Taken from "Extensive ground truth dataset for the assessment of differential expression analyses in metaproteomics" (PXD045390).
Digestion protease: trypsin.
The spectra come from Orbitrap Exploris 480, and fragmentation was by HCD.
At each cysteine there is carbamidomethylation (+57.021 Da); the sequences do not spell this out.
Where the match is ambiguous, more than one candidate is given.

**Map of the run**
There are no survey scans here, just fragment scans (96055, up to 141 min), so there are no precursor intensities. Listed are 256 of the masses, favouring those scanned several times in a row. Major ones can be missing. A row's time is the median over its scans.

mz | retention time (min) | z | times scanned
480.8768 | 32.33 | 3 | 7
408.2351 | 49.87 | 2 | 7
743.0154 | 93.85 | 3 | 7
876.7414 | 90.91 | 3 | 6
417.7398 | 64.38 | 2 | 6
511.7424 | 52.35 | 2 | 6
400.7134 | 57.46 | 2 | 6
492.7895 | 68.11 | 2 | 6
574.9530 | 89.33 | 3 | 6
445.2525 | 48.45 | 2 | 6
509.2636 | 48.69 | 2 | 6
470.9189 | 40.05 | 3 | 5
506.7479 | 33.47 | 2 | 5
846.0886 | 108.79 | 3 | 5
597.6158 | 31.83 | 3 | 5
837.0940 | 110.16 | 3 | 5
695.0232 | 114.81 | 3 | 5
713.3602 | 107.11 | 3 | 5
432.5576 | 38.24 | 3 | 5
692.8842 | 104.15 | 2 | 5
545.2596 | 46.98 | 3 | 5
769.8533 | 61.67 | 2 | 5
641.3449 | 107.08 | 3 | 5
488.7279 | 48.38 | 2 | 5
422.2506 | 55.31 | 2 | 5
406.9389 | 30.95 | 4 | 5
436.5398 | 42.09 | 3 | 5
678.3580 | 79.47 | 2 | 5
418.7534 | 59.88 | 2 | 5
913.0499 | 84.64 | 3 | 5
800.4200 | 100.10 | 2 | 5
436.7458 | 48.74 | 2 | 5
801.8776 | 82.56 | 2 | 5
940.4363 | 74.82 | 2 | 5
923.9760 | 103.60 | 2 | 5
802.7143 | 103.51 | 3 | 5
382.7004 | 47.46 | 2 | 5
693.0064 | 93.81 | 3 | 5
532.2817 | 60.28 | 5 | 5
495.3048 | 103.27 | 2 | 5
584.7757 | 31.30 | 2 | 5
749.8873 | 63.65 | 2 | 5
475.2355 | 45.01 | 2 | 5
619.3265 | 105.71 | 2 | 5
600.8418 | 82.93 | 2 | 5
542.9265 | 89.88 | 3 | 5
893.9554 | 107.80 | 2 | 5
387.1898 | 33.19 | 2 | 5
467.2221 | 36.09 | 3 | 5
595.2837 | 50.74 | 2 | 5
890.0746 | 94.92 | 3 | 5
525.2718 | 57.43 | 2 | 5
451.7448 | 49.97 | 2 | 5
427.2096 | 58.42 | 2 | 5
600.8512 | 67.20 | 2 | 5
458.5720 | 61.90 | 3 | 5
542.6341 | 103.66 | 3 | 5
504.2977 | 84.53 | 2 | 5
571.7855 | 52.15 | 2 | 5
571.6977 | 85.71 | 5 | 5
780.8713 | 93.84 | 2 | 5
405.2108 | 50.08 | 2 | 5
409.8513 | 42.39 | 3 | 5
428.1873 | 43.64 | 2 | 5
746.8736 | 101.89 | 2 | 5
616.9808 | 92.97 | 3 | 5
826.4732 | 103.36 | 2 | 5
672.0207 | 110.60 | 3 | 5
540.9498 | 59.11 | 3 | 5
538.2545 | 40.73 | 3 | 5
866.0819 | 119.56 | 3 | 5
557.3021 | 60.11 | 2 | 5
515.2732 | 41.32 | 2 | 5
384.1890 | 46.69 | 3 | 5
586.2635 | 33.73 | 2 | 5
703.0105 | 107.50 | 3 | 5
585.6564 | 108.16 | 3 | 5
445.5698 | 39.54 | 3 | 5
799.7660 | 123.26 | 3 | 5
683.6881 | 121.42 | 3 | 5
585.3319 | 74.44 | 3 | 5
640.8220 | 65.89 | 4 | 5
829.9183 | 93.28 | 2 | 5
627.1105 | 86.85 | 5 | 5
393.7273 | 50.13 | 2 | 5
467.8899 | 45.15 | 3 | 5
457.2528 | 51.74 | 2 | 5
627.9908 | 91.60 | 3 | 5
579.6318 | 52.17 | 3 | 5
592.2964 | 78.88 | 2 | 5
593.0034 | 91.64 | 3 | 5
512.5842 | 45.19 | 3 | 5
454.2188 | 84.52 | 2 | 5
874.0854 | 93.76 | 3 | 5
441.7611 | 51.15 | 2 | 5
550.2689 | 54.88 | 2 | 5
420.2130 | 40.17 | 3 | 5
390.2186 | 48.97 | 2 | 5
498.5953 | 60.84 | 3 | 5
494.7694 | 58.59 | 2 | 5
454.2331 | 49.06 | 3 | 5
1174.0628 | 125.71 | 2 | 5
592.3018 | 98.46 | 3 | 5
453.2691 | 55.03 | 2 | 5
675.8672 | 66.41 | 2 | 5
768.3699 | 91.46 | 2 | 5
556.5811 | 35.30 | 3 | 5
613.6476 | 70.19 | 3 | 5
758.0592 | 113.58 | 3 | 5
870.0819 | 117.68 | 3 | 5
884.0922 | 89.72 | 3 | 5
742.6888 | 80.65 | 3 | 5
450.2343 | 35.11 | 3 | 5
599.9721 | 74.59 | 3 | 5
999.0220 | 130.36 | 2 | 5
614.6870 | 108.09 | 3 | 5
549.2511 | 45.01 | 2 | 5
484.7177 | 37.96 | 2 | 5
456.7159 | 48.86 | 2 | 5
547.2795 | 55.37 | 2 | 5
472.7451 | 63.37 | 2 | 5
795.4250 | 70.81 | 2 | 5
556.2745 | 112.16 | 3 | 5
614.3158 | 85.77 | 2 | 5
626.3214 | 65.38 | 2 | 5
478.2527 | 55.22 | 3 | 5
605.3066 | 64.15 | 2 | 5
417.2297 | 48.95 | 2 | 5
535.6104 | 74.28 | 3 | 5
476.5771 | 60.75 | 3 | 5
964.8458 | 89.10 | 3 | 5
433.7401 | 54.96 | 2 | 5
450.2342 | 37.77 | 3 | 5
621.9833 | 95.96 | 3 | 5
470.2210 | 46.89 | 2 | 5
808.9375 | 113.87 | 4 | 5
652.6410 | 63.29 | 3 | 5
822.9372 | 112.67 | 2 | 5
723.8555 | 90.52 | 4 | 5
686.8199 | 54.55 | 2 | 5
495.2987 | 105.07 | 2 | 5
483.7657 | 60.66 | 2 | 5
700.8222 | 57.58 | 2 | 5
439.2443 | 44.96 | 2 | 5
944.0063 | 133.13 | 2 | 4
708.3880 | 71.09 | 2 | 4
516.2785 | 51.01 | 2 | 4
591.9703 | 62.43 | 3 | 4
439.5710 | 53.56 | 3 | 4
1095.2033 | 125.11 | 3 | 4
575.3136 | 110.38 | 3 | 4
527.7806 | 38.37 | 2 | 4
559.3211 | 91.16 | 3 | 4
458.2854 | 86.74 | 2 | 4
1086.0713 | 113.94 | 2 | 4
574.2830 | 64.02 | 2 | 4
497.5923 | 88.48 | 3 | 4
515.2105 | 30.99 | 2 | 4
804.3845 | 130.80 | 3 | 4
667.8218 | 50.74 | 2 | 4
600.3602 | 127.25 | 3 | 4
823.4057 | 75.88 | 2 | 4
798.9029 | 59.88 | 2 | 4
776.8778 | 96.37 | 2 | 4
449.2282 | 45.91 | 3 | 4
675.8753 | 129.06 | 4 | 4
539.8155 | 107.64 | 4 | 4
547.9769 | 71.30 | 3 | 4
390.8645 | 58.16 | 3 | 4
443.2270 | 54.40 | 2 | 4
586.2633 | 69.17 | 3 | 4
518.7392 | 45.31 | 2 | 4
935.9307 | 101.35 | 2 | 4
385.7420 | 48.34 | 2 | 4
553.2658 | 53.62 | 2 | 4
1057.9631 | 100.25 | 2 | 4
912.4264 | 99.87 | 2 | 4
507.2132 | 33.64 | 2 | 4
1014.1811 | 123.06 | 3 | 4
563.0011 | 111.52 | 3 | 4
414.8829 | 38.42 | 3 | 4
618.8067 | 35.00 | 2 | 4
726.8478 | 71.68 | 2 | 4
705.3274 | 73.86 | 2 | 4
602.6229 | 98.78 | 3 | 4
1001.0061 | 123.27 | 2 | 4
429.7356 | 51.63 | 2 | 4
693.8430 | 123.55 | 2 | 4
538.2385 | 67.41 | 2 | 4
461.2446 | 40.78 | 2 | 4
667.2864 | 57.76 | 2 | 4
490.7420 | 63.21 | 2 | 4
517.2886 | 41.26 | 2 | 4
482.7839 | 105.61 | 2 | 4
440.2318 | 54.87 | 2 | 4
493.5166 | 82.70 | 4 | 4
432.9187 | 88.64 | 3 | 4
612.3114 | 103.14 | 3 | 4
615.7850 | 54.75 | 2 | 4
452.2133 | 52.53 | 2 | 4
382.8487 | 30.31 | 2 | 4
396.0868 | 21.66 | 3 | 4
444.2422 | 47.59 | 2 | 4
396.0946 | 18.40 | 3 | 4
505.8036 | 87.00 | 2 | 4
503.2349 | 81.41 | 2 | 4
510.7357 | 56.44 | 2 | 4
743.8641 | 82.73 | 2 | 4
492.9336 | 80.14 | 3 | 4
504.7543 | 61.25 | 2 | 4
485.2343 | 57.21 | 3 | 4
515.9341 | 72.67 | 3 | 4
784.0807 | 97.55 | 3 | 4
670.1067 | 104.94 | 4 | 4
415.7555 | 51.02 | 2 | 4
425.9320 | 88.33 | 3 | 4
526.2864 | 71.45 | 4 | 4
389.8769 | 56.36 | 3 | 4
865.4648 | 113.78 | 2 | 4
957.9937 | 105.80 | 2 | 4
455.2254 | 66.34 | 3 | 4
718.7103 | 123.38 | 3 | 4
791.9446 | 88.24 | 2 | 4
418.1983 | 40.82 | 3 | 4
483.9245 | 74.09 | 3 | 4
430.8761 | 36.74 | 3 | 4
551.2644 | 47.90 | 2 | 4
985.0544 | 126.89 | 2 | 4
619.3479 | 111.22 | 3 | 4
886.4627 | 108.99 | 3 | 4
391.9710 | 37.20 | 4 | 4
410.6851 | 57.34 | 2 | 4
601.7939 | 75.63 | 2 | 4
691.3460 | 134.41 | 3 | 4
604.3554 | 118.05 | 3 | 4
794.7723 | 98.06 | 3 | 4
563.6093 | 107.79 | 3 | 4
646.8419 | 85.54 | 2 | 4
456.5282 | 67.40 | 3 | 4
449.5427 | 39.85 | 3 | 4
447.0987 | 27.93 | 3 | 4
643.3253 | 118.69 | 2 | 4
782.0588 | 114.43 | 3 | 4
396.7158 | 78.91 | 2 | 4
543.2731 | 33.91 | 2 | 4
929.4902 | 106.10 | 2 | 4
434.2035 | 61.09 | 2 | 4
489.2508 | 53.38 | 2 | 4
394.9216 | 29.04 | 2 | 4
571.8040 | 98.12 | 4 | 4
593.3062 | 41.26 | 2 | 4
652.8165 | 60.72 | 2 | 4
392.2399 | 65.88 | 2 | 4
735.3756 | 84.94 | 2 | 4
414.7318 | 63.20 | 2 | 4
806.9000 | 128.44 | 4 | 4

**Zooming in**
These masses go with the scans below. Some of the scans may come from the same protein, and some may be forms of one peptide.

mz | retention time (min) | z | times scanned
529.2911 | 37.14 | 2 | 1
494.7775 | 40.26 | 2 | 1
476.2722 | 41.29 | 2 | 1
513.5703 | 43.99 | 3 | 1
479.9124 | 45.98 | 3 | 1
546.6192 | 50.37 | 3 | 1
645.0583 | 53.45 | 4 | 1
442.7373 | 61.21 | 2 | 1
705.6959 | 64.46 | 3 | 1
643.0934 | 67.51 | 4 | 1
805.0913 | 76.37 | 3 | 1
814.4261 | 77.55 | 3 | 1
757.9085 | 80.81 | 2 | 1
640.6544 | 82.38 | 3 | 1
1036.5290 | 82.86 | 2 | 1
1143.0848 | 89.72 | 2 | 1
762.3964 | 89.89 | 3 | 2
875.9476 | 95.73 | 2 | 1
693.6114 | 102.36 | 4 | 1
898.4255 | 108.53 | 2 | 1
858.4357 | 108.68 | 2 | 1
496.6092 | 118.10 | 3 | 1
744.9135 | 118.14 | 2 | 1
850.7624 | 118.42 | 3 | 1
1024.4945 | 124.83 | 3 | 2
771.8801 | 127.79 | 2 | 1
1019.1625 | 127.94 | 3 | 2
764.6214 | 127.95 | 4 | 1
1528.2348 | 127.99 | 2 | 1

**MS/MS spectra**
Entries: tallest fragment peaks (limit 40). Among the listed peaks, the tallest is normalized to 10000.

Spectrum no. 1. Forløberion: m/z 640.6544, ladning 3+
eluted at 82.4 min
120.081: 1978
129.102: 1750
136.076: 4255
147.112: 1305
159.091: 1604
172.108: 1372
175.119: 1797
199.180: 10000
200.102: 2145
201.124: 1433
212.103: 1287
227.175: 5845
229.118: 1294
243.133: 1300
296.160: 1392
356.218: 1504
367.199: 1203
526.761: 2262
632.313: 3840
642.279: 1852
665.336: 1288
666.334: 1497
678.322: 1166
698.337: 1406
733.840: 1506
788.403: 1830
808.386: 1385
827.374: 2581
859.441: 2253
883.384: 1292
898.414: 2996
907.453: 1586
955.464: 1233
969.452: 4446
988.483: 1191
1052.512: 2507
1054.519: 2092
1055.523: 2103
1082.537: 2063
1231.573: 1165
Ranked matches: {"ILEVYADQEAYEAHLR": "strong, 90%"}
Source protein: ABM domain-containing protein (RL0775, Q1ML84, Rhizobium johnstonii)
Peak annotations:
- 175.119: y1
- 788.403: y6
- 859.441: y7
- 988.483: y8
- 1231.573: y10
- 227.175: b2
- 356.218: b3
- 199.180: a2
- 136.076: imm. Y

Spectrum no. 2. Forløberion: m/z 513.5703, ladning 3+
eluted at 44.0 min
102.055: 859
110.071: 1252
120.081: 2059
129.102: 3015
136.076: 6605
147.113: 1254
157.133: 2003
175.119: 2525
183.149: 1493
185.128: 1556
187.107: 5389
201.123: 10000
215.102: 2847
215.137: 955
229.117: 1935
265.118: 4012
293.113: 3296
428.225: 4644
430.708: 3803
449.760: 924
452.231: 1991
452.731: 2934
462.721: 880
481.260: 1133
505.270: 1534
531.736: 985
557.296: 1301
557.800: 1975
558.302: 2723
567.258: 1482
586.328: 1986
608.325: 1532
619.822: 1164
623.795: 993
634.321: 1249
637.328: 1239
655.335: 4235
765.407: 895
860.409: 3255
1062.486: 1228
Ranked matches: {"YEIASDPESDKER": "very strong, 99%"}
Source protein: Transmembrane two-component kinase (RL1836, Q1MI79, Rhizobium johnstonii)
Peak annotations:
- 175.119: y1
- 634.321: y5
- 860.409: y7
- 430.708: y7 2+
- 531.736: y9 2+
- 567.258: y10 2+
- 623.795: y11 2+
- 293.113: b2
- 265.118: a2
- 102.055: imm. E
- 136.076: imm. Y

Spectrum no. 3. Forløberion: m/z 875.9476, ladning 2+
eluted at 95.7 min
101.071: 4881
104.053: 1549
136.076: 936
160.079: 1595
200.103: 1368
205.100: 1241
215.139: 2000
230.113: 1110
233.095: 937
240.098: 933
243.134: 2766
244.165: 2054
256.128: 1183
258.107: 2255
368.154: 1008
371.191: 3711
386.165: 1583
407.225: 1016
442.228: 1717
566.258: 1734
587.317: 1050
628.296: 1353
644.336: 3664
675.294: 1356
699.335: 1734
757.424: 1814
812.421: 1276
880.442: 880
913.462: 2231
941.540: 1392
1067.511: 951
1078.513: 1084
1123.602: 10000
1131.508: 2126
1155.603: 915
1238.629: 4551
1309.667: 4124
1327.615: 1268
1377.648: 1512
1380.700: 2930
Ranked matches: {"IEQAADPITLYEYPK": "very strong, 99%"}
Source protein: ATP-binding component of ABC transporter (RL2751, Q1MFN4, Rhizobium johnstonii)
Peak annotations:
- 244.165: y2
- 407.225: y3
- 699.335: y5
- 812.421: y6
- 913.462: y7
- 1123.602: y9
- 1238.629: y10
- 1309.667: y11
- 1380.700: y12
- 243.134: b2
- 371.191: b3
- 442.228: b4
- 628.296: b6
- 215.139: a2
- 200.103: internal QA
- 230.113: internal EQ-CO
- 240.098: internal EQ-H2O
- 258.107: internal EQ
- 386.165: internal QAAD
- 101.071: imm. Q
- 136.076: imm. Y
Probably co-isolated: MTQEEDIAAEAAAETNRPTHSGFVALIGPTNAGK [z=4] - b2 233.095, y6 587.317, y7 644.336, y8 757.424, y10 941.540

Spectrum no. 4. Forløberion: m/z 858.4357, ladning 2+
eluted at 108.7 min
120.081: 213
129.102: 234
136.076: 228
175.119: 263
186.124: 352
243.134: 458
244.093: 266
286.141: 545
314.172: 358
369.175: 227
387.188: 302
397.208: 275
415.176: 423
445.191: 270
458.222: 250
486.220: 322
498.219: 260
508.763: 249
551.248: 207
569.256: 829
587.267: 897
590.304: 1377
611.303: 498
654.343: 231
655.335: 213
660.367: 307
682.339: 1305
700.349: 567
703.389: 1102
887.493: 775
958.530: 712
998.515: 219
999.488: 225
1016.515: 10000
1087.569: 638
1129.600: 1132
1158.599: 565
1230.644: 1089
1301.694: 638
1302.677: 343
Ranked matches: {"GDLEATLPTDLPGNFR": "very strong, 99%"}
Source protein: Probably MCP type chemoreceptor (mcpH, Q1MM82, Rhizobium johnstonii)
Peak annotations:
- 175.119: y1
- 590.304: y5
- 703.389: y6
- 1016.515: y9
- 508.763: y9 2+
- 1129.600: y10
- 1230.644: y11
- 1301.694: y12
- 286.141: b3
- 415.176: b4
- 486.220: b5
- 587.267: b6
- 700.349: b7
- 998.515: y9-H2O
- 999.488: y9-NH3
- 569.256: b6-H2O
- 682.339: b7-H2O
- 387.188: a4
- 458.222: a5
- 314.172: internal LEA
- 120.081: imm. F
Probably co-isolated: ELSDLAEAGAVGDISLR [z=2] - b2 243.134, b4 445.191, y6 660.367, y9 887.493, y10 958.530, y11 1087.569

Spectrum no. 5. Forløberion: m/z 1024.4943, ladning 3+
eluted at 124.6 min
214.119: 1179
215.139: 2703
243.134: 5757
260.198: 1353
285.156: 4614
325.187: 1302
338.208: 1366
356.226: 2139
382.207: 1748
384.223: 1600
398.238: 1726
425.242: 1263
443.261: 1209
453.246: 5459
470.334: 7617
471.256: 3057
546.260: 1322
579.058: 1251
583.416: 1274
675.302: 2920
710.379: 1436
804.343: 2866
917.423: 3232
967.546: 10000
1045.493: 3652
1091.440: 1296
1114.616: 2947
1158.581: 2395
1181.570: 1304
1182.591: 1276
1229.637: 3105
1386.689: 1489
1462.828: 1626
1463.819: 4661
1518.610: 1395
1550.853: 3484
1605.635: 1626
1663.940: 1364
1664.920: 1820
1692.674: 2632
Ranked matches: {"AVQTAPAAPMTAIDEM(+15.99)ADLLQLEEENQR": "weak, 50%", "AVQTAPAAPM(+15.99)TAIDEMADLLQLEEENQR": "weak, 40%"}
Source protein: Transcriptional regulator (pRL100146, Q1M806, Rhizobium johnstonii)
Peak annotations, assuming the first:
- 546.260: y4
- 675.302: y5
- 804.343: y6
- 917.423: y7
- 1045.493: y8
- 1158.581: y9
- 1386.689: y11
- 1181.570: y20 2+
- 471.256: b5
- 710.379: b8
- 382.207: b4-H2O
- 453.246: b5-H2O
- 443.261: a5

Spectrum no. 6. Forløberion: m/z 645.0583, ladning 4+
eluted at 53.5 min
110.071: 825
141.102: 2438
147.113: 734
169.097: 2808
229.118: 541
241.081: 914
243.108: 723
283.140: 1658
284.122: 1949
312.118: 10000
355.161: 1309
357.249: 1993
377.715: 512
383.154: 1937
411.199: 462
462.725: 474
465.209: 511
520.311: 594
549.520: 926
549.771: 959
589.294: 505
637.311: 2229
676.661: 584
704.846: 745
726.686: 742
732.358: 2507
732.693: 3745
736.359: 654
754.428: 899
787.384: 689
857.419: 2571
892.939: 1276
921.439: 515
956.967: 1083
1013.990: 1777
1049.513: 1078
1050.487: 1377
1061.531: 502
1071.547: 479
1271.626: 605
Ranked matches: no peptide assigned

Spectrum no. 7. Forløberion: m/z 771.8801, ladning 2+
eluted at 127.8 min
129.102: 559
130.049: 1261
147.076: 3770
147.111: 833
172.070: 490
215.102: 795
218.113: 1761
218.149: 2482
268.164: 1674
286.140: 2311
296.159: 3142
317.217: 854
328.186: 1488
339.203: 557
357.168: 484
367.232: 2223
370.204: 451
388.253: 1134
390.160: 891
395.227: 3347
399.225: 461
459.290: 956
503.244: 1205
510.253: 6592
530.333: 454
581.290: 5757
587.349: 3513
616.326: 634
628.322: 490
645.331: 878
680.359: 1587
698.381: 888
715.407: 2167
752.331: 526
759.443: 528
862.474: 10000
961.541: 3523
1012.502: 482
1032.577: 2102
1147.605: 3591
Ranked matches: {"GNNPWSLSALLGDAQ": "strong, 90%"}
Source protein: Conserved hypothetical exported protein (RL2963, Q1MF21, Rhizobium johnstonii)
Peak annotations:
- 147.076: y1
- 218.113: y2
- 390.160: y4
- 503.244: y5
- 616.326: y6
- 172.070: b2
- 130.049: y1-NH3
- 752.331: b7-NH3

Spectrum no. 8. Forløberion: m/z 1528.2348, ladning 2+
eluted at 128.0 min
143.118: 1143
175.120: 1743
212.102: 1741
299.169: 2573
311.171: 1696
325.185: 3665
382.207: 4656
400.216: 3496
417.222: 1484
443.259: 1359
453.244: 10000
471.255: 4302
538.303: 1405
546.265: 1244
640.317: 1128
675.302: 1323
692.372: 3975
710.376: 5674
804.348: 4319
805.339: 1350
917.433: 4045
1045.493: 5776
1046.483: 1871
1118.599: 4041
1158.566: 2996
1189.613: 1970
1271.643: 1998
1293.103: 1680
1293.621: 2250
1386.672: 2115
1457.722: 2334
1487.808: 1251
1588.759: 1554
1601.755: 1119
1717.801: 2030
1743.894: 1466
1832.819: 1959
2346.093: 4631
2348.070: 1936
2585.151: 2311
Ranked matches: {"AVQTAPAAPMTAIDEMADLLQLEEENQR": "very strong, 99%"}
Source protein: Transcriptional regulator (pRL100146, Q1M806, Rhizobium johnstonii)
Peak annotations:
- 175.120: y1
- 417.222: y3
- 546.265: y4
- 675.302: y5
- 804.348: y6
- 917.433: y7
- 1045.493: y8
- 1158.566: y9
- 1271.643: y10
- 1386.672: y11
- 1457.722: y12
- 1588.759: y13
- 1717.801: y14
- 1832.819: y15
- 2346.093: y20
- 1293.103: y23 2+
- 299.169: b3
- 400.216: b4
- 471.255: b5
- 710.376: b8
- 382.207: b4-H2O
- 453.244: b5-H2O
- 692.372: b8-H2O
- 143.118: a2
- 443.259: a5
- 311.171: internal APAA

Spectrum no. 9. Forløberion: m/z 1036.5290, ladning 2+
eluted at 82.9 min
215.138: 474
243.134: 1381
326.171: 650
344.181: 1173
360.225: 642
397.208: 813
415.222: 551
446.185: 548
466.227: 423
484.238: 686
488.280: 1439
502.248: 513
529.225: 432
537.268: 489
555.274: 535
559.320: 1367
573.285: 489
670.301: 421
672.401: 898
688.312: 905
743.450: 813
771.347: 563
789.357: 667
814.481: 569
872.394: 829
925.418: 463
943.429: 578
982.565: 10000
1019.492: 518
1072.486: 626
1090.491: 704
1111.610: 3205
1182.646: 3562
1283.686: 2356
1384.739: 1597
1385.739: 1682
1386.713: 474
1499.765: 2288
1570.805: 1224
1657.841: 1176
Ranked matches: {"LETASADTTAEPAAALAGAGGVK": "very strong, 99%"}
Source protein: Transcriptional regulator (pRL100146, Q1M806, Rhizobium johnstonii)
Peak annotations:
- 360.225: y4
- 488.280: y6
- 559.320: y7
- 672.401: y8
- 743.450: y9
- 814.481: y10
- 982.565: y12
- 1111.610: y13
- 1182.646: y14
- 1283.686: y15
- 1384.739: y16
- 1499.765: y17
- 1570.805: y18
- 1657.841: y19
- 243.134: b2
- 344.181: b3
- 415.222: b4
- 502.248: b5
- 573.285: b6
- 688.312: b7
- 789.357: b8
- 1090.491: b11
- 326.171: b3-H2O
- 397.208: b4-H2O
- 484.238: b5-H2O
- 555.274: b6-H2O
- 670.301: b7-H2O
- 771.347: b8-H2O
- 872.394: b9-H2O
- 943.429: b10-H2O
- 1072.486: b11-H2O
- 215.138: a2
- 1385.739: y16 M+1

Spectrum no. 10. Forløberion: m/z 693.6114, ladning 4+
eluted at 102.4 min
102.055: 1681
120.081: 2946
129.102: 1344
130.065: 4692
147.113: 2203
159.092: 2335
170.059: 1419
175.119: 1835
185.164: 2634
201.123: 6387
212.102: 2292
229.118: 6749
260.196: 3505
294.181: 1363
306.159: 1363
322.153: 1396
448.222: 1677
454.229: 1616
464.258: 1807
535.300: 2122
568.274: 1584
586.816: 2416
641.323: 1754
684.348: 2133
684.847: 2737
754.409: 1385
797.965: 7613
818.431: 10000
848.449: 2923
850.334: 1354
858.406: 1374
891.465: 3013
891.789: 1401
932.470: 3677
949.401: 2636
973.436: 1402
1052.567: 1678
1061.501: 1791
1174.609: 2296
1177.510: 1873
Ranked matches: {"VEVSDRGDGFDPTEVRPTSLGLVGLR": "weak, 60%"}
Source protein: Transmembrane two-component kinase (RL1836, Q1MI79, Rhizobium johnstonii), if the peptide is right
Peak annotations:
- 175.119: y1
- 797.965: y15 2+
- 848.449: y24 3+
- 891.465: y25 3+
- 229.118: b2
- 858.406: b8
- 1177.510: b11
- 201.123: a2
- 102.055: imm. E
- 120.081: imm. F

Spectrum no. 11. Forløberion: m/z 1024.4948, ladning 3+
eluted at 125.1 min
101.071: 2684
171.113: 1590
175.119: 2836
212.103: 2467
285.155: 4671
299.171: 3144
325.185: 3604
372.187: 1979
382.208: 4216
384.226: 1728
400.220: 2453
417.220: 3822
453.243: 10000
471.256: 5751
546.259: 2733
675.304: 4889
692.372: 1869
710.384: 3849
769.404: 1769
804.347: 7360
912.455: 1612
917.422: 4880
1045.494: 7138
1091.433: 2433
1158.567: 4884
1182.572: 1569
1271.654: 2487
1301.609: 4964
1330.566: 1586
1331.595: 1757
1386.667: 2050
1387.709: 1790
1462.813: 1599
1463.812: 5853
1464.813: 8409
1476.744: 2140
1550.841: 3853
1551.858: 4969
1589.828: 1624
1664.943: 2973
Compared with scan 8, the neutral mass is about 16.01 Da heavier. The peaks in common include scan 8's y4, y5, y6, y7, y8, y9, y10 and y11.
Ranked matches: {"AVQTAPAAPMTAIDEM(+15.99)ADLLQLEEENQR": "weak, 60%", "AVQTAPAAPM(+15.99)TAIDEMADLLQLEEENQR": "weak, 40%"}
Source protein: Transcriptional regulator (pRL100146, Q1M806, Rhizobium johnstonii)
Peak annotations, assuming the first:
- 175.119: y1
- 417.220: y3
- 546.259: y4
- 675.304: y5
- 804.347: y6
- 917.422: y7
- 1045.494: y8
- 1158.567: y9
- 1271.654: y10
- 1386.667: y11
- 171.113: b2
- 299.171: b3
- 400.220: b4
- 471.256: b5
- 710.384: b8
- 382.208: b4-H2O
- 453.243: b5-H2O
- 692.372: b8-H2O
- 101.071: imm. Q

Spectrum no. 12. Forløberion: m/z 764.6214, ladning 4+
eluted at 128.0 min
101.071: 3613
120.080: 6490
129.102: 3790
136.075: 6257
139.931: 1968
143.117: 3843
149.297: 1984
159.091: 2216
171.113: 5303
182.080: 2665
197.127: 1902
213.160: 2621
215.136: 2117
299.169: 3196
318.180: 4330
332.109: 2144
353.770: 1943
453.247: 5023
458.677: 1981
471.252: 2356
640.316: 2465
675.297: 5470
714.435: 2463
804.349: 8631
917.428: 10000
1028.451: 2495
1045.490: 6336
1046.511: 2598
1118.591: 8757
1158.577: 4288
The same neutral mass as scan 8, in a different charge state and at about the same time. The peaks in common include scan 8's b3, b5, y5, y6, y7, y8 and y9.
Ranked matches: {"AVQTAPAAPMTAIDEMADLLQLEEENQR": "strong, 90%"}
Source protein: Transcriptional regulator (pRL100146, Q1M806, Rhizobium johnstonii)
Peak annotations:
- 675.297: y5
- 804.349: y6
- 917.428: y7
- 1045.490: y8
- 1158.577: y9
- 171.113: b2
- 299.169: b3
- 471.252: b5
- 1028.451: y8-NH3
- 453.247: b5-H2O
- 143.117: a2
- 101.071: imm. Q

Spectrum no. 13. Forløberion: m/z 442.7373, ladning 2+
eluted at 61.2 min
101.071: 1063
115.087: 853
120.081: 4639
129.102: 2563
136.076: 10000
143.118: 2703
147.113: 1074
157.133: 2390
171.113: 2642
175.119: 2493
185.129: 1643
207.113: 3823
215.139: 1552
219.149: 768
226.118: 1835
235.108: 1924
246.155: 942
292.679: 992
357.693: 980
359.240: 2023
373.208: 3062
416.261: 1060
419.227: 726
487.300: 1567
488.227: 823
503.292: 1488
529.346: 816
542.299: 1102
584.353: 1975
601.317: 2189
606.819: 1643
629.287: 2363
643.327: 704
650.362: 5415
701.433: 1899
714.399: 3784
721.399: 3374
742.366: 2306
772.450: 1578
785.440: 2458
Ranked matches: {"YAFNTLR": "moderate, 75%"}
Source protein: DUF1839 family protein (RL4594, Q1MAG1, Rhizobium johnstonii), if the peptide is right
Peak annotations:
- 175.119: y1
- 503.292: y4
- 650.362: y5
- 721.399: y6
- 235.108: b2
- 207.113: a2
- 120.081: imm. F
- 136.076: imm. Y
Probably co-isolated: VALLDPEK [z=2] - y1 147.113, b2 171.113, y3 373.208, y5 601.317, y6 714.399, y7 785.440

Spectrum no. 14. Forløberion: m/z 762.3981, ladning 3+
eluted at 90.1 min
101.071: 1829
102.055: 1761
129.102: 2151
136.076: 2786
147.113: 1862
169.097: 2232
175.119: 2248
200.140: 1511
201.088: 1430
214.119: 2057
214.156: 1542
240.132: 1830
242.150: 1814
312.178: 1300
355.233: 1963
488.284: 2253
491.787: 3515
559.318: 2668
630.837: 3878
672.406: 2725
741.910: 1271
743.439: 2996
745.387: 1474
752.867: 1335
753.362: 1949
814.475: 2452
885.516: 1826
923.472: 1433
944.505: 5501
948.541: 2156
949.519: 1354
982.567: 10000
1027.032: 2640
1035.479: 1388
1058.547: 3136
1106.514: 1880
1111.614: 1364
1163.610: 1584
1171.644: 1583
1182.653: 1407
Against scan 9, the neutral mass is about 213.13 Da heavier. Shared peaks include that scan's y6, y7, y8, y9, y10, y12, y13 and y14.
Ranked matches: {"AAALETASADTTAEPAAALAGAGGVK": "strong, 90%"}
Source protein: Transcriptional regulator (pRL100146, Q1M806, Rhizobium johnstonii)
Peak annotations:
- 147.113: y1
- 488.284: y6
- 559.318: y7
- 672.406: y8
- 743.439: y9
- 814.475: y10
- 885.516: y11
- 982.567: y12
- 491.787: y12 2+
- 1111.614: y13
- 1182.653: y14
- 214.119: b3
- 129.102: y1-H2O
- 240.132: internal PAA
- 242.150: internal LAG
- 102.055: imm. E

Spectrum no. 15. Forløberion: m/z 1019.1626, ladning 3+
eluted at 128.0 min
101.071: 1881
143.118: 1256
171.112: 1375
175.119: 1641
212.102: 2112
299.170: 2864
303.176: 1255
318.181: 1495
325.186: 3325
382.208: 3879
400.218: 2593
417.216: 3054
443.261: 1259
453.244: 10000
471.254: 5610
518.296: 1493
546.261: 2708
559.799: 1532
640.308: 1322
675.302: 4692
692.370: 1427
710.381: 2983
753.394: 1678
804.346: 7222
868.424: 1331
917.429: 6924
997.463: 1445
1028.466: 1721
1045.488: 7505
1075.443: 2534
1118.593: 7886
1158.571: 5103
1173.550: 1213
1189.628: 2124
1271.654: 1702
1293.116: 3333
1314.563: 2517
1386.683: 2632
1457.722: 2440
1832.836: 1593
Same neutral mass as scan 12, in a different charge state and at about the same time. The peaks in common include scan 12's b2, b3, b5, y5, y6, y7, y8 and y9.
Ranked matches: {"AVQTAPAAPMTAIDEMADLLQLEEENQR": "very strong, 99%"}
Source protein: Transcriptional regulator (pRL100146, Q1M806, Rhizobium johnstonii)
Peak annotations:
- 175.119: y1
- 303.176: y2
- 417.216: y3
- 546.261: y4
- 675.302: y5
- 804.346: y6
- 917.429: y7
- 1045.488: y8
- 1158.571: y9
- 1271.654: y10
- 1386.683: y11
- 1457.722: y12
- 1832.836: y15
- 1173.550: y20 2+
- 1293.116: y23 2+
- 171.112: b2
- 299.170: b3
- 400.218: b4
- 471.254: b5
- 710.381: b8
- 1028.466: y8-NH3
- 382.208: b4-H2O
- 453.244: b5-H2O
- 692.370: b8-H2O
- 143.118: a2
- 443.261: a5
- 101.071: imm. Q

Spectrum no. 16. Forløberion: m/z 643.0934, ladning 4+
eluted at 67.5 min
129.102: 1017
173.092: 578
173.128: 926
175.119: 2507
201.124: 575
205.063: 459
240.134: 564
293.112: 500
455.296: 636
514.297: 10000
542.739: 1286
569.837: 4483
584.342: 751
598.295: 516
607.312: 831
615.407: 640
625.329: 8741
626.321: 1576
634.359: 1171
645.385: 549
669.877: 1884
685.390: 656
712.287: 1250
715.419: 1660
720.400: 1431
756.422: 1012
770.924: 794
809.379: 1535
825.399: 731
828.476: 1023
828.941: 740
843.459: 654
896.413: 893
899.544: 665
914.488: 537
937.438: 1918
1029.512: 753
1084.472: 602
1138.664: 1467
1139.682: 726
Ranked matches: {"KAAALETASADTTAEPAAALAGAGGVKR": "very strong, 99%"}
Source protein: Transcriptional regulator (pRL100146, Q1M806, Rhizobium johnstonii)
Peak annotations:
- 175.119: y1
- 715.419: y8
- 899.544: y10
- 1138.664: y13
- 569.837: y13 2+
- 634.359: y14 2+
- 669.877: y15 2+
- 720.400: y16 2+
- 770.924: y17 2+
- 455.296: b5
- 584.342: b6
- 685.390: b7
- 756.422: b8
- 843.459: b9
- 914.488: b10
- 1029.512: b11
- 607.312: b13-H2O 2+
- 240.134: internal PAA

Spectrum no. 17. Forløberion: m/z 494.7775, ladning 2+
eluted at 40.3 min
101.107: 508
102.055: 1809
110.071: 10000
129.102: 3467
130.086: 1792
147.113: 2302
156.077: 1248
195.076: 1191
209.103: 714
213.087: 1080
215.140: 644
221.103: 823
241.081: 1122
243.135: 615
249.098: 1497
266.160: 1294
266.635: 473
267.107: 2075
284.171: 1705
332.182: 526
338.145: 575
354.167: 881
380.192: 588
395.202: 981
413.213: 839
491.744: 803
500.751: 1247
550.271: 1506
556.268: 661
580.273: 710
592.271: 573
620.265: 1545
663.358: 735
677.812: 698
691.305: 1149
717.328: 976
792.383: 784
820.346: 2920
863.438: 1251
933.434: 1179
Ranked matches: unassigned

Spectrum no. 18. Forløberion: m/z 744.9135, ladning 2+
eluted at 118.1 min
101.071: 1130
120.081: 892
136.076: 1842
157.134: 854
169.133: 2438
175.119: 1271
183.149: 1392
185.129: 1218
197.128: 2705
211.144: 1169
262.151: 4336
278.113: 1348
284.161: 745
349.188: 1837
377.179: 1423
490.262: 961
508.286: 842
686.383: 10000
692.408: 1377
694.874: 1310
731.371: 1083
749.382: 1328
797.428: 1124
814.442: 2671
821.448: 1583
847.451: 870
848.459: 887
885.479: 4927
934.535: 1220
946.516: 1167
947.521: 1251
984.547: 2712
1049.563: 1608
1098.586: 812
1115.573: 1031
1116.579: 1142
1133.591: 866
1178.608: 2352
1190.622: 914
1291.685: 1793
Ranked matches: {"VPLEDLEALYGIR picked at isotope +1": "weak, 50%", "VPIEDLEALYGIR picked at isotope +1": "weak, 50%"}
Source protein: DUF1839 family protein (RL4594, Q1MAG1, Rhizobium johnstonii)
Peak annotations, assuming the first:
- 175.119: y1
- 508.286: y4
- 692.408: y6
- 821.448: y7
- 934.535: y8
- 1049.563: y9
- 1178.608: y10
- 1291.685: y11
- 694.874: y12 2+
- 197.128: b2
- 169.133: a2
- 136.076: imm. Y

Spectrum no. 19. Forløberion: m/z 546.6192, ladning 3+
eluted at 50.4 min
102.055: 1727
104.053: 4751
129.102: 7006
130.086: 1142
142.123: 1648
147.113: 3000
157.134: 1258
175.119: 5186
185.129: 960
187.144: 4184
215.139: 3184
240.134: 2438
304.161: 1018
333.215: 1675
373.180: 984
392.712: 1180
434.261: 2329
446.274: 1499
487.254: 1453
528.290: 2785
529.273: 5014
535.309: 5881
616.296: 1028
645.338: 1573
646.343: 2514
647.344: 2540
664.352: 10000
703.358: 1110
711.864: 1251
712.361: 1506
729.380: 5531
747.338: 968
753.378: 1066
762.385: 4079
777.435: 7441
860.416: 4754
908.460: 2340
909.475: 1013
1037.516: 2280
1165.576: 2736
Ranked matches: {"ITEKQEMLETTSVK picked at isotope +1": "strong, 90%"}
Source protein: Lon protease (lon, Q1MIM5, Rhizobium johnstonii)
Peak annotations:
- 147.113: y1
- 333.215: y3
- 434.261: y4
- 535.309: y5
- 664.352: y6
- 777.435: y7
- 1037.516: y9
- 1165.576: y10
- 647.344: y11 2+
- 711.864: y12 2+
- 762.385: y13 2+
- 215.139: b2
- 729.380: b6
- 860.416: b7
- 487.254: b8 2+
- 129.102: y1-H2O
- 130.086: y1-NH3
- 646.343: y6-H2O
- 753.378: y13-H2O 2+
- 187.144: a2
- 102.055: imm. E
- 104.053: imm. M
- 712.361: y12 2+ M+1

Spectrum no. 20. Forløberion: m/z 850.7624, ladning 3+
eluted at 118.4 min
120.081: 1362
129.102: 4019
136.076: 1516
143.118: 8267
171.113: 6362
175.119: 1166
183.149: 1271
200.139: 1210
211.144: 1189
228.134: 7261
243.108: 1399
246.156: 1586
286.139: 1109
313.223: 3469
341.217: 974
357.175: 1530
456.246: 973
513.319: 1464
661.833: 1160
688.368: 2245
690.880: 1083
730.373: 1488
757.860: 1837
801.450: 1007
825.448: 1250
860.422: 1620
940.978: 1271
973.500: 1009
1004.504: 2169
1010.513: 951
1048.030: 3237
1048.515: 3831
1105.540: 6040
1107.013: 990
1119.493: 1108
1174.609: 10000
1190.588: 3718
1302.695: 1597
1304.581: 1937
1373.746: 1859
Ranked matches: {"VAGLDSGADDYLAKPFEIAELEAR": "very strong, 99%"}
Source protein: Two-component response regulator transcriptional regulatory protein (pRL120667, Q1M3E9, Rhizobium johnstonii)
Peak annotations:
- 175.119: y1
- 246.156: y2
- 688.368: y6
- 801.450: y7
- 1174.609: y10
- 1302.695: y11
- 1373.746: y12
- 825.448: y14 2+
- 1004.504: y18 2+
- 1048.030: y19 2+
- 1105.540: y20 2+
- 1190.588: y22 2+
- 171.113: b2
- 228.134: b3
- 341.217: b4
- 456.246: b5
- 143.118: a2
- 200.139: a3
- 313.223: a4
- 286.139: internal GLD
- 357.175: internal AGLD
- 120.081: imm. F
- 136.076: imm. Y

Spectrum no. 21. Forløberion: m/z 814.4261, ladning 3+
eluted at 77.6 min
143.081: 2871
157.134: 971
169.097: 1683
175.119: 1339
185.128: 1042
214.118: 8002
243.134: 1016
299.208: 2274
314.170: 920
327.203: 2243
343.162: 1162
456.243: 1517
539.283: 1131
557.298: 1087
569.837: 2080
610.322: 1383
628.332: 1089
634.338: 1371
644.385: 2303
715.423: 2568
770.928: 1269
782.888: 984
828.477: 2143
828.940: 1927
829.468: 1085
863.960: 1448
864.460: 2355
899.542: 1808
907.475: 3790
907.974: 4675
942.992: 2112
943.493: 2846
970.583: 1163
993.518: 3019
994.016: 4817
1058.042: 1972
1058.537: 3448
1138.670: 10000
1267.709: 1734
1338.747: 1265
Relative to scan 16, this peptide measures about 128.09 Da lighter. The peaks in common include that scan's y1, y8, y10, y13, y13 2+ and y17 2+. Shifted by that mass: scan 16's b5 to 327.203 (b4 here), b6 to 456.243 (b5 here), b7 to 557.298 (b6 here), b8 to 628.332 (b7 here).
Ranked matches: {"AAALETASADTTAEPAAALAGAGGVKR": "very strong, 99%"}
Source protein: Transcriptional regulator (pRL100146, Q1M806, Rhizobium johnstonii)
Peak annotations:
- 175.119: y1
- 644.385: y7
- 715.423: y8
- 899.542: y10
- 970.583: y11
- 1138.670: y13
- 569.837: y13 2+
- 1267.709: y14
- 1338.747: y15
- 770.928: y17 2+
- 863.960: y19 2+
- 907.475: y20 2+
- 942.992: y21 2+
- 993.518: y22 2+
- 1058.042: y23 2+
- 143.081: b2
- 214.118: b3
- 327.203: b4
- 456.243: b5
- 557.298: b6
- 628.332: b7
- 539.283: b6-H2O
- 610.322: b7-H2O
- 299.208: a4
- 157.134: internal AL-CO
- 169.097: internal PA
- 185.128: internal AL
- 243.134: internal LE
- 314.170: internal ALE
- 864.460: y19 2+ M+1
- 907.974: y20 2+ M+1
- 943.493: y21 2+ M+1
- 994.016: y22 2+ M+1
- 1058.537: y23 2+ M+1

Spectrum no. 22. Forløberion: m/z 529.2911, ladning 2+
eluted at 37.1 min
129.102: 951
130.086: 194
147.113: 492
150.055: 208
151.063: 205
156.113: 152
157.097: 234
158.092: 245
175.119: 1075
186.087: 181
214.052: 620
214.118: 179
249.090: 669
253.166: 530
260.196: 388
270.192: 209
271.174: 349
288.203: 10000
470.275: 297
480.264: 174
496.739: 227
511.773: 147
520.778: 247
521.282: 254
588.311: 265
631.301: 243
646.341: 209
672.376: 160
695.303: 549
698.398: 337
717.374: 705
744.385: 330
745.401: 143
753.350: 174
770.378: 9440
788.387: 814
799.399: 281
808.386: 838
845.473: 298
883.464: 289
Ranked matches: {"LRAENADLR": "very strong, 98%"}
Source protein: Transcriptional regulator (pRL100146, Q1M806, Rhizobium johnstonii)
Peak annotations:
- 175.119: y1
- 288.203: y2
- 588.311: y5
- 788.387: y7
- 270.192: b2
- 470.275: b4
- 770.378: b7
- 883.464: b8
- 158.092: y1-NH3
- 271.174: y2-NH3
- 253.166: b2-NH3
- 753.350: b7-NH3
- 520.778: prec-NH3 2+
- 186.087: internal NA
- 521.282: prec-NH3 2+ M+1

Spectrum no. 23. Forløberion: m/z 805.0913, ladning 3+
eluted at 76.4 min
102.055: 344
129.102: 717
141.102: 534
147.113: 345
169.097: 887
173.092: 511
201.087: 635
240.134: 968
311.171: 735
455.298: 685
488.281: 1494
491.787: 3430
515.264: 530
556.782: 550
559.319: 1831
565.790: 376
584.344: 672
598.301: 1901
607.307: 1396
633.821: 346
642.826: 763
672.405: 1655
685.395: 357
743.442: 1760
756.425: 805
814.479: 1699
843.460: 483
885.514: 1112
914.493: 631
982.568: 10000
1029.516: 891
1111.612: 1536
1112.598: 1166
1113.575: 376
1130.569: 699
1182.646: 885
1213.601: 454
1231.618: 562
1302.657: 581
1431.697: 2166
Against scan 14, this peptide measures about 128.08 Da heavier. Recurring here: scan 14's y8, y9, y10, y11, y12, y12 2+, y13 and y14.
Ranked matches: {"KAAALETASADTTAEPAAALAGAGGVK": "very strong, 99%"}
Source protein: Transcriptional regulator (pRL100146, Q1M806, Rhizobium johnstonii)
Peak annotations:
- 147.113: y1
- 488.281: y6
- 559.319: y7
- 672.405: y8
- 743.442: y9
- 814.479: y10
- 885.514: y11
- 982.568: y12
- 491.787: y12 2+
- 1111.612: y13
- 1182.646: y14
- 455.298: b5
- 584.344: b6
- 685.395: b7
- 756.425: b8
- 843.460: b9
- 914.493: b10
- 1029.516: b11
- 515.264: b11 2+
- 1130.569: b12
- 565.790: b12 2+
- 1231.618: b13
- 1302.657: b14
- 1431.697: b15
- 129.102: y1-H2O
- 556.782: b12-H2O 2+
- 1213.601: b13-H2O
- 607.307: b13-H2O 2+
- 642.826: b14-H2O 2+
- 141.102: internal PA-CO
- 169.097: internal PA
- 173.092: internal TA
- 201.087: internal AE
- 240.134: internal PAA
- 311.171: internal PAAA
- 102.055: imm. E

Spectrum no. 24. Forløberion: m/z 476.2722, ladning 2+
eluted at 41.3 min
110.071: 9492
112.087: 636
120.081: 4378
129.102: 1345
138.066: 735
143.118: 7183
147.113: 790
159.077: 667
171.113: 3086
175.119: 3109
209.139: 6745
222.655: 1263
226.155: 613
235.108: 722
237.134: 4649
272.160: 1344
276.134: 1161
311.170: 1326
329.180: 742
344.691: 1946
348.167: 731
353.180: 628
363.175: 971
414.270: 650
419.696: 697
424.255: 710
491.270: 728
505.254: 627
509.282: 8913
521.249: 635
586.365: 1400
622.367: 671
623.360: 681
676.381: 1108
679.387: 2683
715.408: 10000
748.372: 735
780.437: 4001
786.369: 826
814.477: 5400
Ranked matches: {"HVEVQIAR": "strong, 90%"}
Source protein: DUF1839 family protein (RL4594, Q1MAG1, Rhizobium johnstonii)
Peak annotations:
- 175.119: y1
- 586.365: y5
- 715.408: y6
- 814.477: y7
- 237.134: b2
- 348.167: b3-H2O
- 344.691: b6-H2O 2+
- 209.139: a2
- 110.071: imm. H
- 112.087: imm. R-NH3

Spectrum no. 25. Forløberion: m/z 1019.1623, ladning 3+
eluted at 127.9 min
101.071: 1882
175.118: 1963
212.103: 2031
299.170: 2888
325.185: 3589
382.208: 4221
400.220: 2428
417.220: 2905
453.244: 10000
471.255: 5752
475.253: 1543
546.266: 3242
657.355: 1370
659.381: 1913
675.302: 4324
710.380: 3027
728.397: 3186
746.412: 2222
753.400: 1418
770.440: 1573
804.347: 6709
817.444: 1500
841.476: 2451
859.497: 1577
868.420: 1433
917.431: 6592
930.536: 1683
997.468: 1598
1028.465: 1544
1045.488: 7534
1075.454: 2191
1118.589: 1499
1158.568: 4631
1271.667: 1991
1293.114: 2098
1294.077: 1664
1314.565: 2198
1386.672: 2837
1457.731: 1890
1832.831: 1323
Same precursor as scan 15 and at about the same time. The peaks in common include scan 15's y7, y8, y9, y10, y11, y12, y15 and y23 2+.
Ranked matches: {"AVQTAPAAPMTAIDEMADLLQLEEENQR": "very strong, 99%"}
Source protein: Transcriptional regulator (pRL100146, Q1M806, Rhizobium johnstonii)
Peak annotations:
- 175.118: y1
- 417.220: y3
- 546.266: y4
- 675.302: y5
- 804.347: y6
- 917.431: y7
- 1045.488: y8
- 1158.568: y9
- 1271.667: y10
- 1386.672: y11
- 1457.731: y12
- 1832.831: y15
- 1293.114: y23 2+
- 299.170: b3
- 400.220: b4
- 471.255: b5
- 710.380: b8
- 1028.465: y8-NH3
- 382.208: b4-H2O
- 453.244: b5-H2O
- 101.071: imm. Q

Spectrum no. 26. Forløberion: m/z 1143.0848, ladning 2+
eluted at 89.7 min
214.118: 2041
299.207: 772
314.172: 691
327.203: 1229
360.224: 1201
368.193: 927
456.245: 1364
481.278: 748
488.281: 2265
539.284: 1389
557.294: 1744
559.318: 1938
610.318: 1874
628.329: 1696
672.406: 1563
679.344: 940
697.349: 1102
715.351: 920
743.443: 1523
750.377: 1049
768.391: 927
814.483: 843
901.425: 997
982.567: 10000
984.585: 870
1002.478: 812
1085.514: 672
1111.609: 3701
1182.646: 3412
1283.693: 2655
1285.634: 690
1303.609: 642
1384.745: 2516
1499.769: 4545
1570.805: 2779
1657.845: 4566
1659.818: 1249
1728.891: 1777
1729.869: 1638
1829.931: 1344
The same neutral mass as scan 14, in a different charge state and at about the same time. Recurring here: scan 14's y6, y7, y8, y9, y10, y12, y13 and y14.
Ranked matches: {"AAALETASADTTAEPAAALAGAGGVK": "very strong, 99%"}
Source protein: Transcriptional regulator (pRL100146, Q1M806, Rhizobium johnstonii)
Peak annotations:
- 360.224: y4
- 488.281: y6
- 559.318: y7
- 672.406: y8
- 743.443: y9
- 814.483: y10
- 982.567: y12
- 1111.609: y13
- 1182.646: y14
- 1283.693: y15
- 1384.745: y16
- 1499.769: y17
- 750.377: y17 2+
- 1570.805: y18
- 1657.845: y19
- 1728.891: y20
- 1829.931: y21
- 214.118: b3
- 327.203: b4
- 456.245: b5
- 557.294: b6
- 628.329: b7
- 715.351: b8
- 901.425: b10
- 1002.478: b11
- 1303.609: b14
- 539.284: b6-H2O
- 610.318: b7-H2O
- 697.349: b8-H2O
- 768.391: b9-H2O
- 1085.514: b12-H2O
- 299.207: a4
- 314.172: internal ALE

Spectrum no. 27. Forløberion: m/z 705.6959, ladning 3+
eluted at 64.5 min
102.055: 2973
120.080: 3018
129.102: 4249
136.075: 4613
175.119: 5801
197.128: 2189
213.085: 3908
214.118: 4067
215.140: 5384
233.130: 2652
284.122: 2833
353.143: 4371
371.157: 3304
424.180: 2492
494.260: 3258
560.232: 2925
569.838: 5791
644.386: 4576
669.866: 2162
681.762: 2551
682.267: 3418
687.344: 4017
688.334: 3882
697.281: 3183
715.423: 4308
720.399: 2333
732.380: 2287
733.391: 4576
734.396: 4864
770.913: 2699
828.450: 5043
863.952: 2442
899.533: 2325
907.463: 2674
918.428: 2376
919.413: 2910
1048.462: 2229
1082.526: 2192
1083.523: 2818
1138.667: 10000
Against scan 21, this peptide measures about 326.19 Da lighter. Recurring here: scan 21's y7, y8, y10, y13, y13 2+, y17 2+, y19 2+ and y20 2+.
Ranked matches: {"ETASADTTAEPAAALAGAGGVKR": "very strong, 99%"}
Source protein: Transcriptional regulator (pRL100146, Q1M806, Rhizobium johnstonii)
Peak annotations:
- 175.119: y1
- 644.386: y7
- 715.423: y8
- 899.533: y10
- 1138.667: y13
- 569.838: y13 2+
- 669.866: y15 2+
- 720.399: y16 2+
- 770.913: y17 2+
- 828.450: y18 2+
- 863.952: y19 2+
- 907.463: y20 2+
- 213.085: b2-H2O
- 284.122: b3-H2O
- 371.157: b4-H2O
- 102.055: a1
- 214.118: internal AAA

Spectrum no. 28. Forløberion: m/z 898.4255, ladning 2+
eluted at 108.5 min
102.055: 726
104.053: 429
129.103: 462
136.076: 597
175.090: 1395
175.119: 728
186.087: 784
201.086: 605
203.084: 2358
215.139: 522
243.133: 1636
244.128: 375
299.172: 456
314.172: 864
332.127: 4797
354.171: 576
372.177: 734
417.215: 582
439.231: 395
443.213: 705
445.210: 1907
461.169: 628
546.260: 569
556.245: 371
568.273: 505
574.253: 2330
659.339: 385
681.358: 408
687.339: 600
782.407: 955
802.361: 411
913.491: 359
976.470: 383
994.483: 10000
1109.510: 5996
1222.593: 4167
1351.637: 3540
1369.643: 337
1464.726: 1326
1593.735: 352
Ranked matches: {"MAELEIDPDTLETYR": "very strong, 99%"}
Source protein: ABM domain-containing protein (RL0775, Q1ML84, Rhizobium johnstonii)
Peak annotations:
- 175.119: y1
- 439.231: y3
- 568.273: y4
- 681.358: y5
- 782.407: y6
- 994.483: y8
- 1109.510: y9
- 1222.593: y10
- 1351.637: y11
- 1464.726: y12
- 203.084: b2
- 332.127: b3
- 445.210: b4
- 574.253: b5
- 687.339: b6
- 802.361: b7
- 976.470: y8-H2O
- 546.260: y9-H2O 2+
- 556.245: b5-H2O
- 175.090: a2
- 417.215: a4
- 659.339: a6
- 201.086: internal AE
- 215.139: internal TL
- 243.133: internal EL
- 314.172: internal AEL
- 372.177: internal ELE
- 443.213: internal AELE
- 102.055: imm. E
- 104.053: imm. M
- 136.076: imm. Y

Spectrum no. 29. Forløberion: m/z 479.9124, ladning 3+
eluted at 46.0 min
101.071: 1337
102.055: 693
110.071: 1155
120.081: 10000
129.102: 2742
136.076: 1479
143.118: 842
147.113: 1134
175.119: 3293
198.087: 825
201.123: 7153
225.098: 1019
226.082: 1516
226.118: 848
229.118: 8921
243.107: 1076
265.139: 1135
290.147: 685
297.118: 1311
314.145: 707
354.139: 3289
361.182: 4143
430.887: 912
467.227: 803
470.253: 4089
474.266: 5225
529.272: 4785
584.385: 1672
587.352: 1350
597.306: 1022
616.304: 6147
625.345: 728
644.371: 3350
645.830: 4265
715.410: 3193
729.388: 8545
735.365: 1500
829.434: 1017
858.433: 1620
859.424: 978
Ranked matches: {"FPERPADEAHLR": "strong, 90%"}
Source protein: DUF1839 family protein (RL4594, Q1MAG1, Rhizobium johnstonii)
Peak annotations:
- 175.119: y1
- 625.345: y5
- 597.306: y10 2+
- 645.830: y11 2+
- 430.887: y11 3+
- 102.055: imm. E
- 110.071: imm. H
- 120.081: imm. F
Probably co-isolated: VEISPAGER [z=2] - b2 229.118, y3 361.182, y5 529.272, y6 616.304, y7 729.388, y8 858.433

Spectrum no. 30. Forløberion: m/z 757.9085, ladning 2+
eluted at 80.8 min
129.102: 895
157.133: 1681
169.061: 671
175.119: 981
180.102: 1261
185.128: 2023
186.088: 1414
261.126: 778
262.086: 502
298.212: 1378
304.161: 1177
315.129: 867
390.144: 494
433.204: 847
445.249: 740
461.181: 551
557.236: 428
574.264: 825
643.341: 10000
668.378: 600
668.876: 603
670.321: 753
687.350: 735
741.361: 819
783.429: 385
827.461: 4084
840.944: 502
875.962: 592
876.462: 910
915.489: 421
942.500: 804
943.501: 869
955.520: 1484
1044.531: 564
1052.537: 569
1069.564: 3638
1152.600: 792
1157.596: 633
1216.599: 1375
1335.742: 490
Ranked matches: unidentified
Several fragments fit a peptide of similar m/z: AIIM(+15.99)NQALPIEER [z=2] - y1 175.119, b2 185.128, b3 298.212, y2 304.161, y3 433.204, b4 445.249, y5 643.341, b6 687.350, y7 827.461, y8 955.520, y9 1069.564, y10 1216.599

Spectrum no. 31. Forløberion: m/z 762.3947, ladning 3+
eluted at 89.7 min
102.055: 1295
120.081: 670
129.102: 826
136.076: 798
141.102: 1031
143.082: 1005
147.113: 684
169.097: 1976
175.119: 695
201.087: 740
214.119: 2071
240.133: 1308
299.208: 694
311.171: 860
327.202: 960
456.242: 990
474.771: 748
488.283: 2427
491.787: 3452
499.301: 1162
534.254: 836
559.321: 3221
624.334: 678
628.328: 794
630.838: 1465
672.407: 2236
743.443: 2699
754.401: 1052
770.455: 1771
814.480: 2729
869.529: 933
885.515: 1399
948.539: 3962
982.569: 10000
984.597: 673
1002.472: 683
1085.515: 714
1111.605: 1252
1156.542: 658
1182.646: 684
The same neutral mass as scan 26, in a different charge state and at about the same time. Recurring here: scan 26's y6, y7, y8, y9, y10, y12, y13 and y14.
Ranked matches: {"AAALETASADTTAEPAAALAGAGGVK": "very strong, 99%"}
Source protein: Transcriptional regulator (pRL100146, Q1M806, Rhizobium johnstonii)
Peak annotations:
- 147.113: y1
- 488.283: y6
- 559.321: y7
- 672.407: y8
- 743.443: y9
- 814.480: y10
- 885.515: y11
- 982.569: y12
- 491.787: y12 2+
- 1111.605: y13
- 1182.646: y14
- 143.082: b2
- 214.119: b3
- 327.202: b4
- 456.242: b5
- 628.328: b7
- 1002.472: b11
- 129.102: y1-H2O
- 1085.515: b12-H2O
- 1156.542: b13-H2O
- 299.208: a4
- 141.102: internal PA-CO
- 169.097: internal PA
- 201.087: internal AE
- 240.133: internal PAA
- 311.171: internal PAAA
- 102.055: imm. E

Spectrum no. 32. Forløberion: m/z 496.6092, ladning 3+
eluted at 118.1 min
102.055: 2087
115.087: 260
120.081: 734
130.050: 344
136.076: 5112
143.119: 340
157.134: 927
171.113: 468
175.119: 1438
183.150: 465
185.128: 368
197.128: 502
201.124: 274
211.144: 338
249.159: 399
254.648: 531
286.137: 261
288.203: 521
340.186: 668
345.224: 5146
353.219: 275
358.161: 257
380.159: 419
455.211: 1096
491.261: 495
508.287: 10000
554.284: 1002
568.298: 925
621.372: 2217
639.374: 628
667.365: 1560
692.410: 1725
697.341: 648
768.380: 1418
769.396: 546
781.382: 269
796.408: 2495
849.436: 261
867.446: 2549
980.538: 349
Ranked matches: {"VPLEDLEALYGIR": "weak, 50%", "VPIEDLEALYGIR": "weak, 50%"}
Source protein: DUF1839 family protein (RL4594, Q1MAG1, Rhizobium johnstonii)
Peak annotations, assuming the first:
- 175.119: y1
- 288.203: y2
- 345.224: y3
- 508.287: y4
- 254.648: y4 2+
- 621.372: y5
- 692.410: y6
- 197.128: b2
- 554.284: b5
- 667.365: b6
- 796.408: b7
- 867.446: b8
- 980.538: b9
- 491.261: y4-NH3
- 849.436: b8-H2O
- 639.374: a6
- 143.119: internal GI-CO
- 157.134: internal AL-CO
- 171.113: internal GI
- 183.150: internal PL-CO
- 185.128: internal AL
- 211.144: internal PL
- 340.186: internal PLE
- 358.161: internal LED
- 455.211: internal PLED
- 568.298: internal PLEDL
- 697.341: internal PLEDLE
- 102.055: imm. E
- 136.076: imm. Y

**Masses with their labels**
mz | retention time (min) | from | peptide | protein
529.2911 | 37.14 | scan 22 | LRAENADLR | Transcriptional regulator (Q1M806)
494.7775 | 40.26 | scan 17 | no label | -
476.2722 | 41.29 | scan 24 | HVEVQIAR | DUF1839 family protein (Q1MAG1)
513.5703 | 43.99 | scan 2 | YEIASDPESDKER | Transmembrane two-component kinase (Q1MI79)
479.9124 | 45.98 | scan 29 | FPERPADEAHLR | DUF1839 family protein (Q1MAG1)
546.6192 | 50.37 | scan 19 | ITEKQEMLETTSVK picked at isotope +1 | lon
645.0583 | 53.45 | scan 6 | no label | -
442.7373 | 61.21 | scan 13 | YAFNTLR (uncertain) | DUF1839 family protein (Q1MAG1), if the peptide is right
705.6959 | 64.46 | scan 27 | ETASADTTAEPAAALAGAGGVKR | Transcriptional regulator (Q1M806)
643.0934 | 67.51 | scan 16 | KAAALETASADTTAEPAAALAGAGGVKR | Transcriptional regulator (Q1M806)
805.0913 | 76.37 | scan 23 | KAAALETASADTTAEPAAALAGAGGVK | Transcriptional regulator (Q1M806)
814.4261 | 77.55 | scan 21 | AAALETASADTTAEPAAALAGAGGVKR | Transcriptional regulator (Q1M806)
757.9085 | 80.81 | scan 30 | no label | -
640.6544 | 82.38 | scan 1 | ILEVYADQEAYEAHLR | ABM domain-containing protein (Q1ML84)
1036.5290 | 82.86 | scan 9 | LETASADTTAEPAAALAGAGGVK | Transcriptional regulator (Q1M806)
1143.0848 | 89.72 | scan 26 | AAALETASADTTAEPAAALAGAGGVK | Transcriptional regulator (Q1M806)
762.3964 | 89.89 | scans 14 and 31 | AAALETASADTTAEPAAALAGAGGVK | Transcriptional regulator (Q1M806)
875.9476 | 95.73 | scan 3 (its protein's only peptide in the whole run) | IEQAADPITLYEYPK | ATP-binding component of ABC transporter (Q1MFN4) (rests on one peptide)
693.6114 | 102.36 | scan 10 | VEVSDRGDGFDPTEVRPTSLGLVGLR (uncertain) | Transmembrane two-component kinase (Q1MI79), if the peptide is right
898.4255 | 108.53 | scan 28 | MAELEIDPDTLETYR | ABM domain-containing protein (Q1ML84)
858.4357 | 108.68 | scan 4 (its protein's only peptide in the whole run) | GDLEATLPTDLPGNFR | mcpH (rests on one peptide)
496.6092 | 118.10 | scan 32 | VPLEDLEALYGIR (I or L uncertain) | DUF1839 family protein (Q1MAG1)
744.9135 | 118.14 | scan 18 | VPLEDLEALYGIR picked at isotope +1 (I or L uncertain) | DUF1839 family protein (Q1MAG1)
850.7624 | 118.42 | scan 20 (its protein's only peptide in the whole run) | VAGLDSGADDYLAKPFEIAELEAR | Two-component response regulator transcriptional regulatory protein (Q1M3E9) (rests on one peptide)
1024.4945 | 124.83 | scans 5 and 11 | AVQTAPAAPMTAIDEM(+15.99)ADLLQLEEENQR (site uncertain) | Transcriptional regulator (Q1M806)
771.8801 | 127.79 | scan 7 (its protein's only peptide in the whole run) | GNNPWSLSALLGDAQ | Conserved hypothetical exported protein (Q1MF21) (rests on one peptide)
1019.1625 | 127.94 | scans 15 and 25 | AVQTAPAAPMTAIDEMADLLQLEEENQR | Transcriptional regulator (Q1M806)
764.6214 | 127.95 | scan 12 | AVQTAPAAPMTAIDEMADLLQLEEENQR | Transcriptional regulator (Q1M806)
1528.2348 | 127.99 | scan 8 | AVQTAPAAPMTAIDEMADLLQLEEENQR | Transcriptional regulator (Q1M806)

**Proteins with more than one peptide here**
- Scans 1 and 28: 2 peptides of ABM domain-containing protein (RL0775, Q1ML84, Rhizobium johnstonii). These scans cover residues 9-23 and 57-72 of its 104 residues.
- Scans 5, 8, 9, 11, 12, 14, 15, 16, 21, 22, 23, 25, 26, 27 and 31: 8 peptides of Transcriptional regulator (pRL100146, Q1M806, Rhizobium johnstonii). These scans cover residues 122-149, 174-201 and 210-218 of its 224 residues.
- Scans 18, 24, 29 and 32: 3 peptides of DUF1839 family protein (RL4594, Q1MAG1, Rhizobium johnstonii). These scans cover residues 72-84, 97-104 and 186-197 of its 324 residues. Scan 13 may belong here too.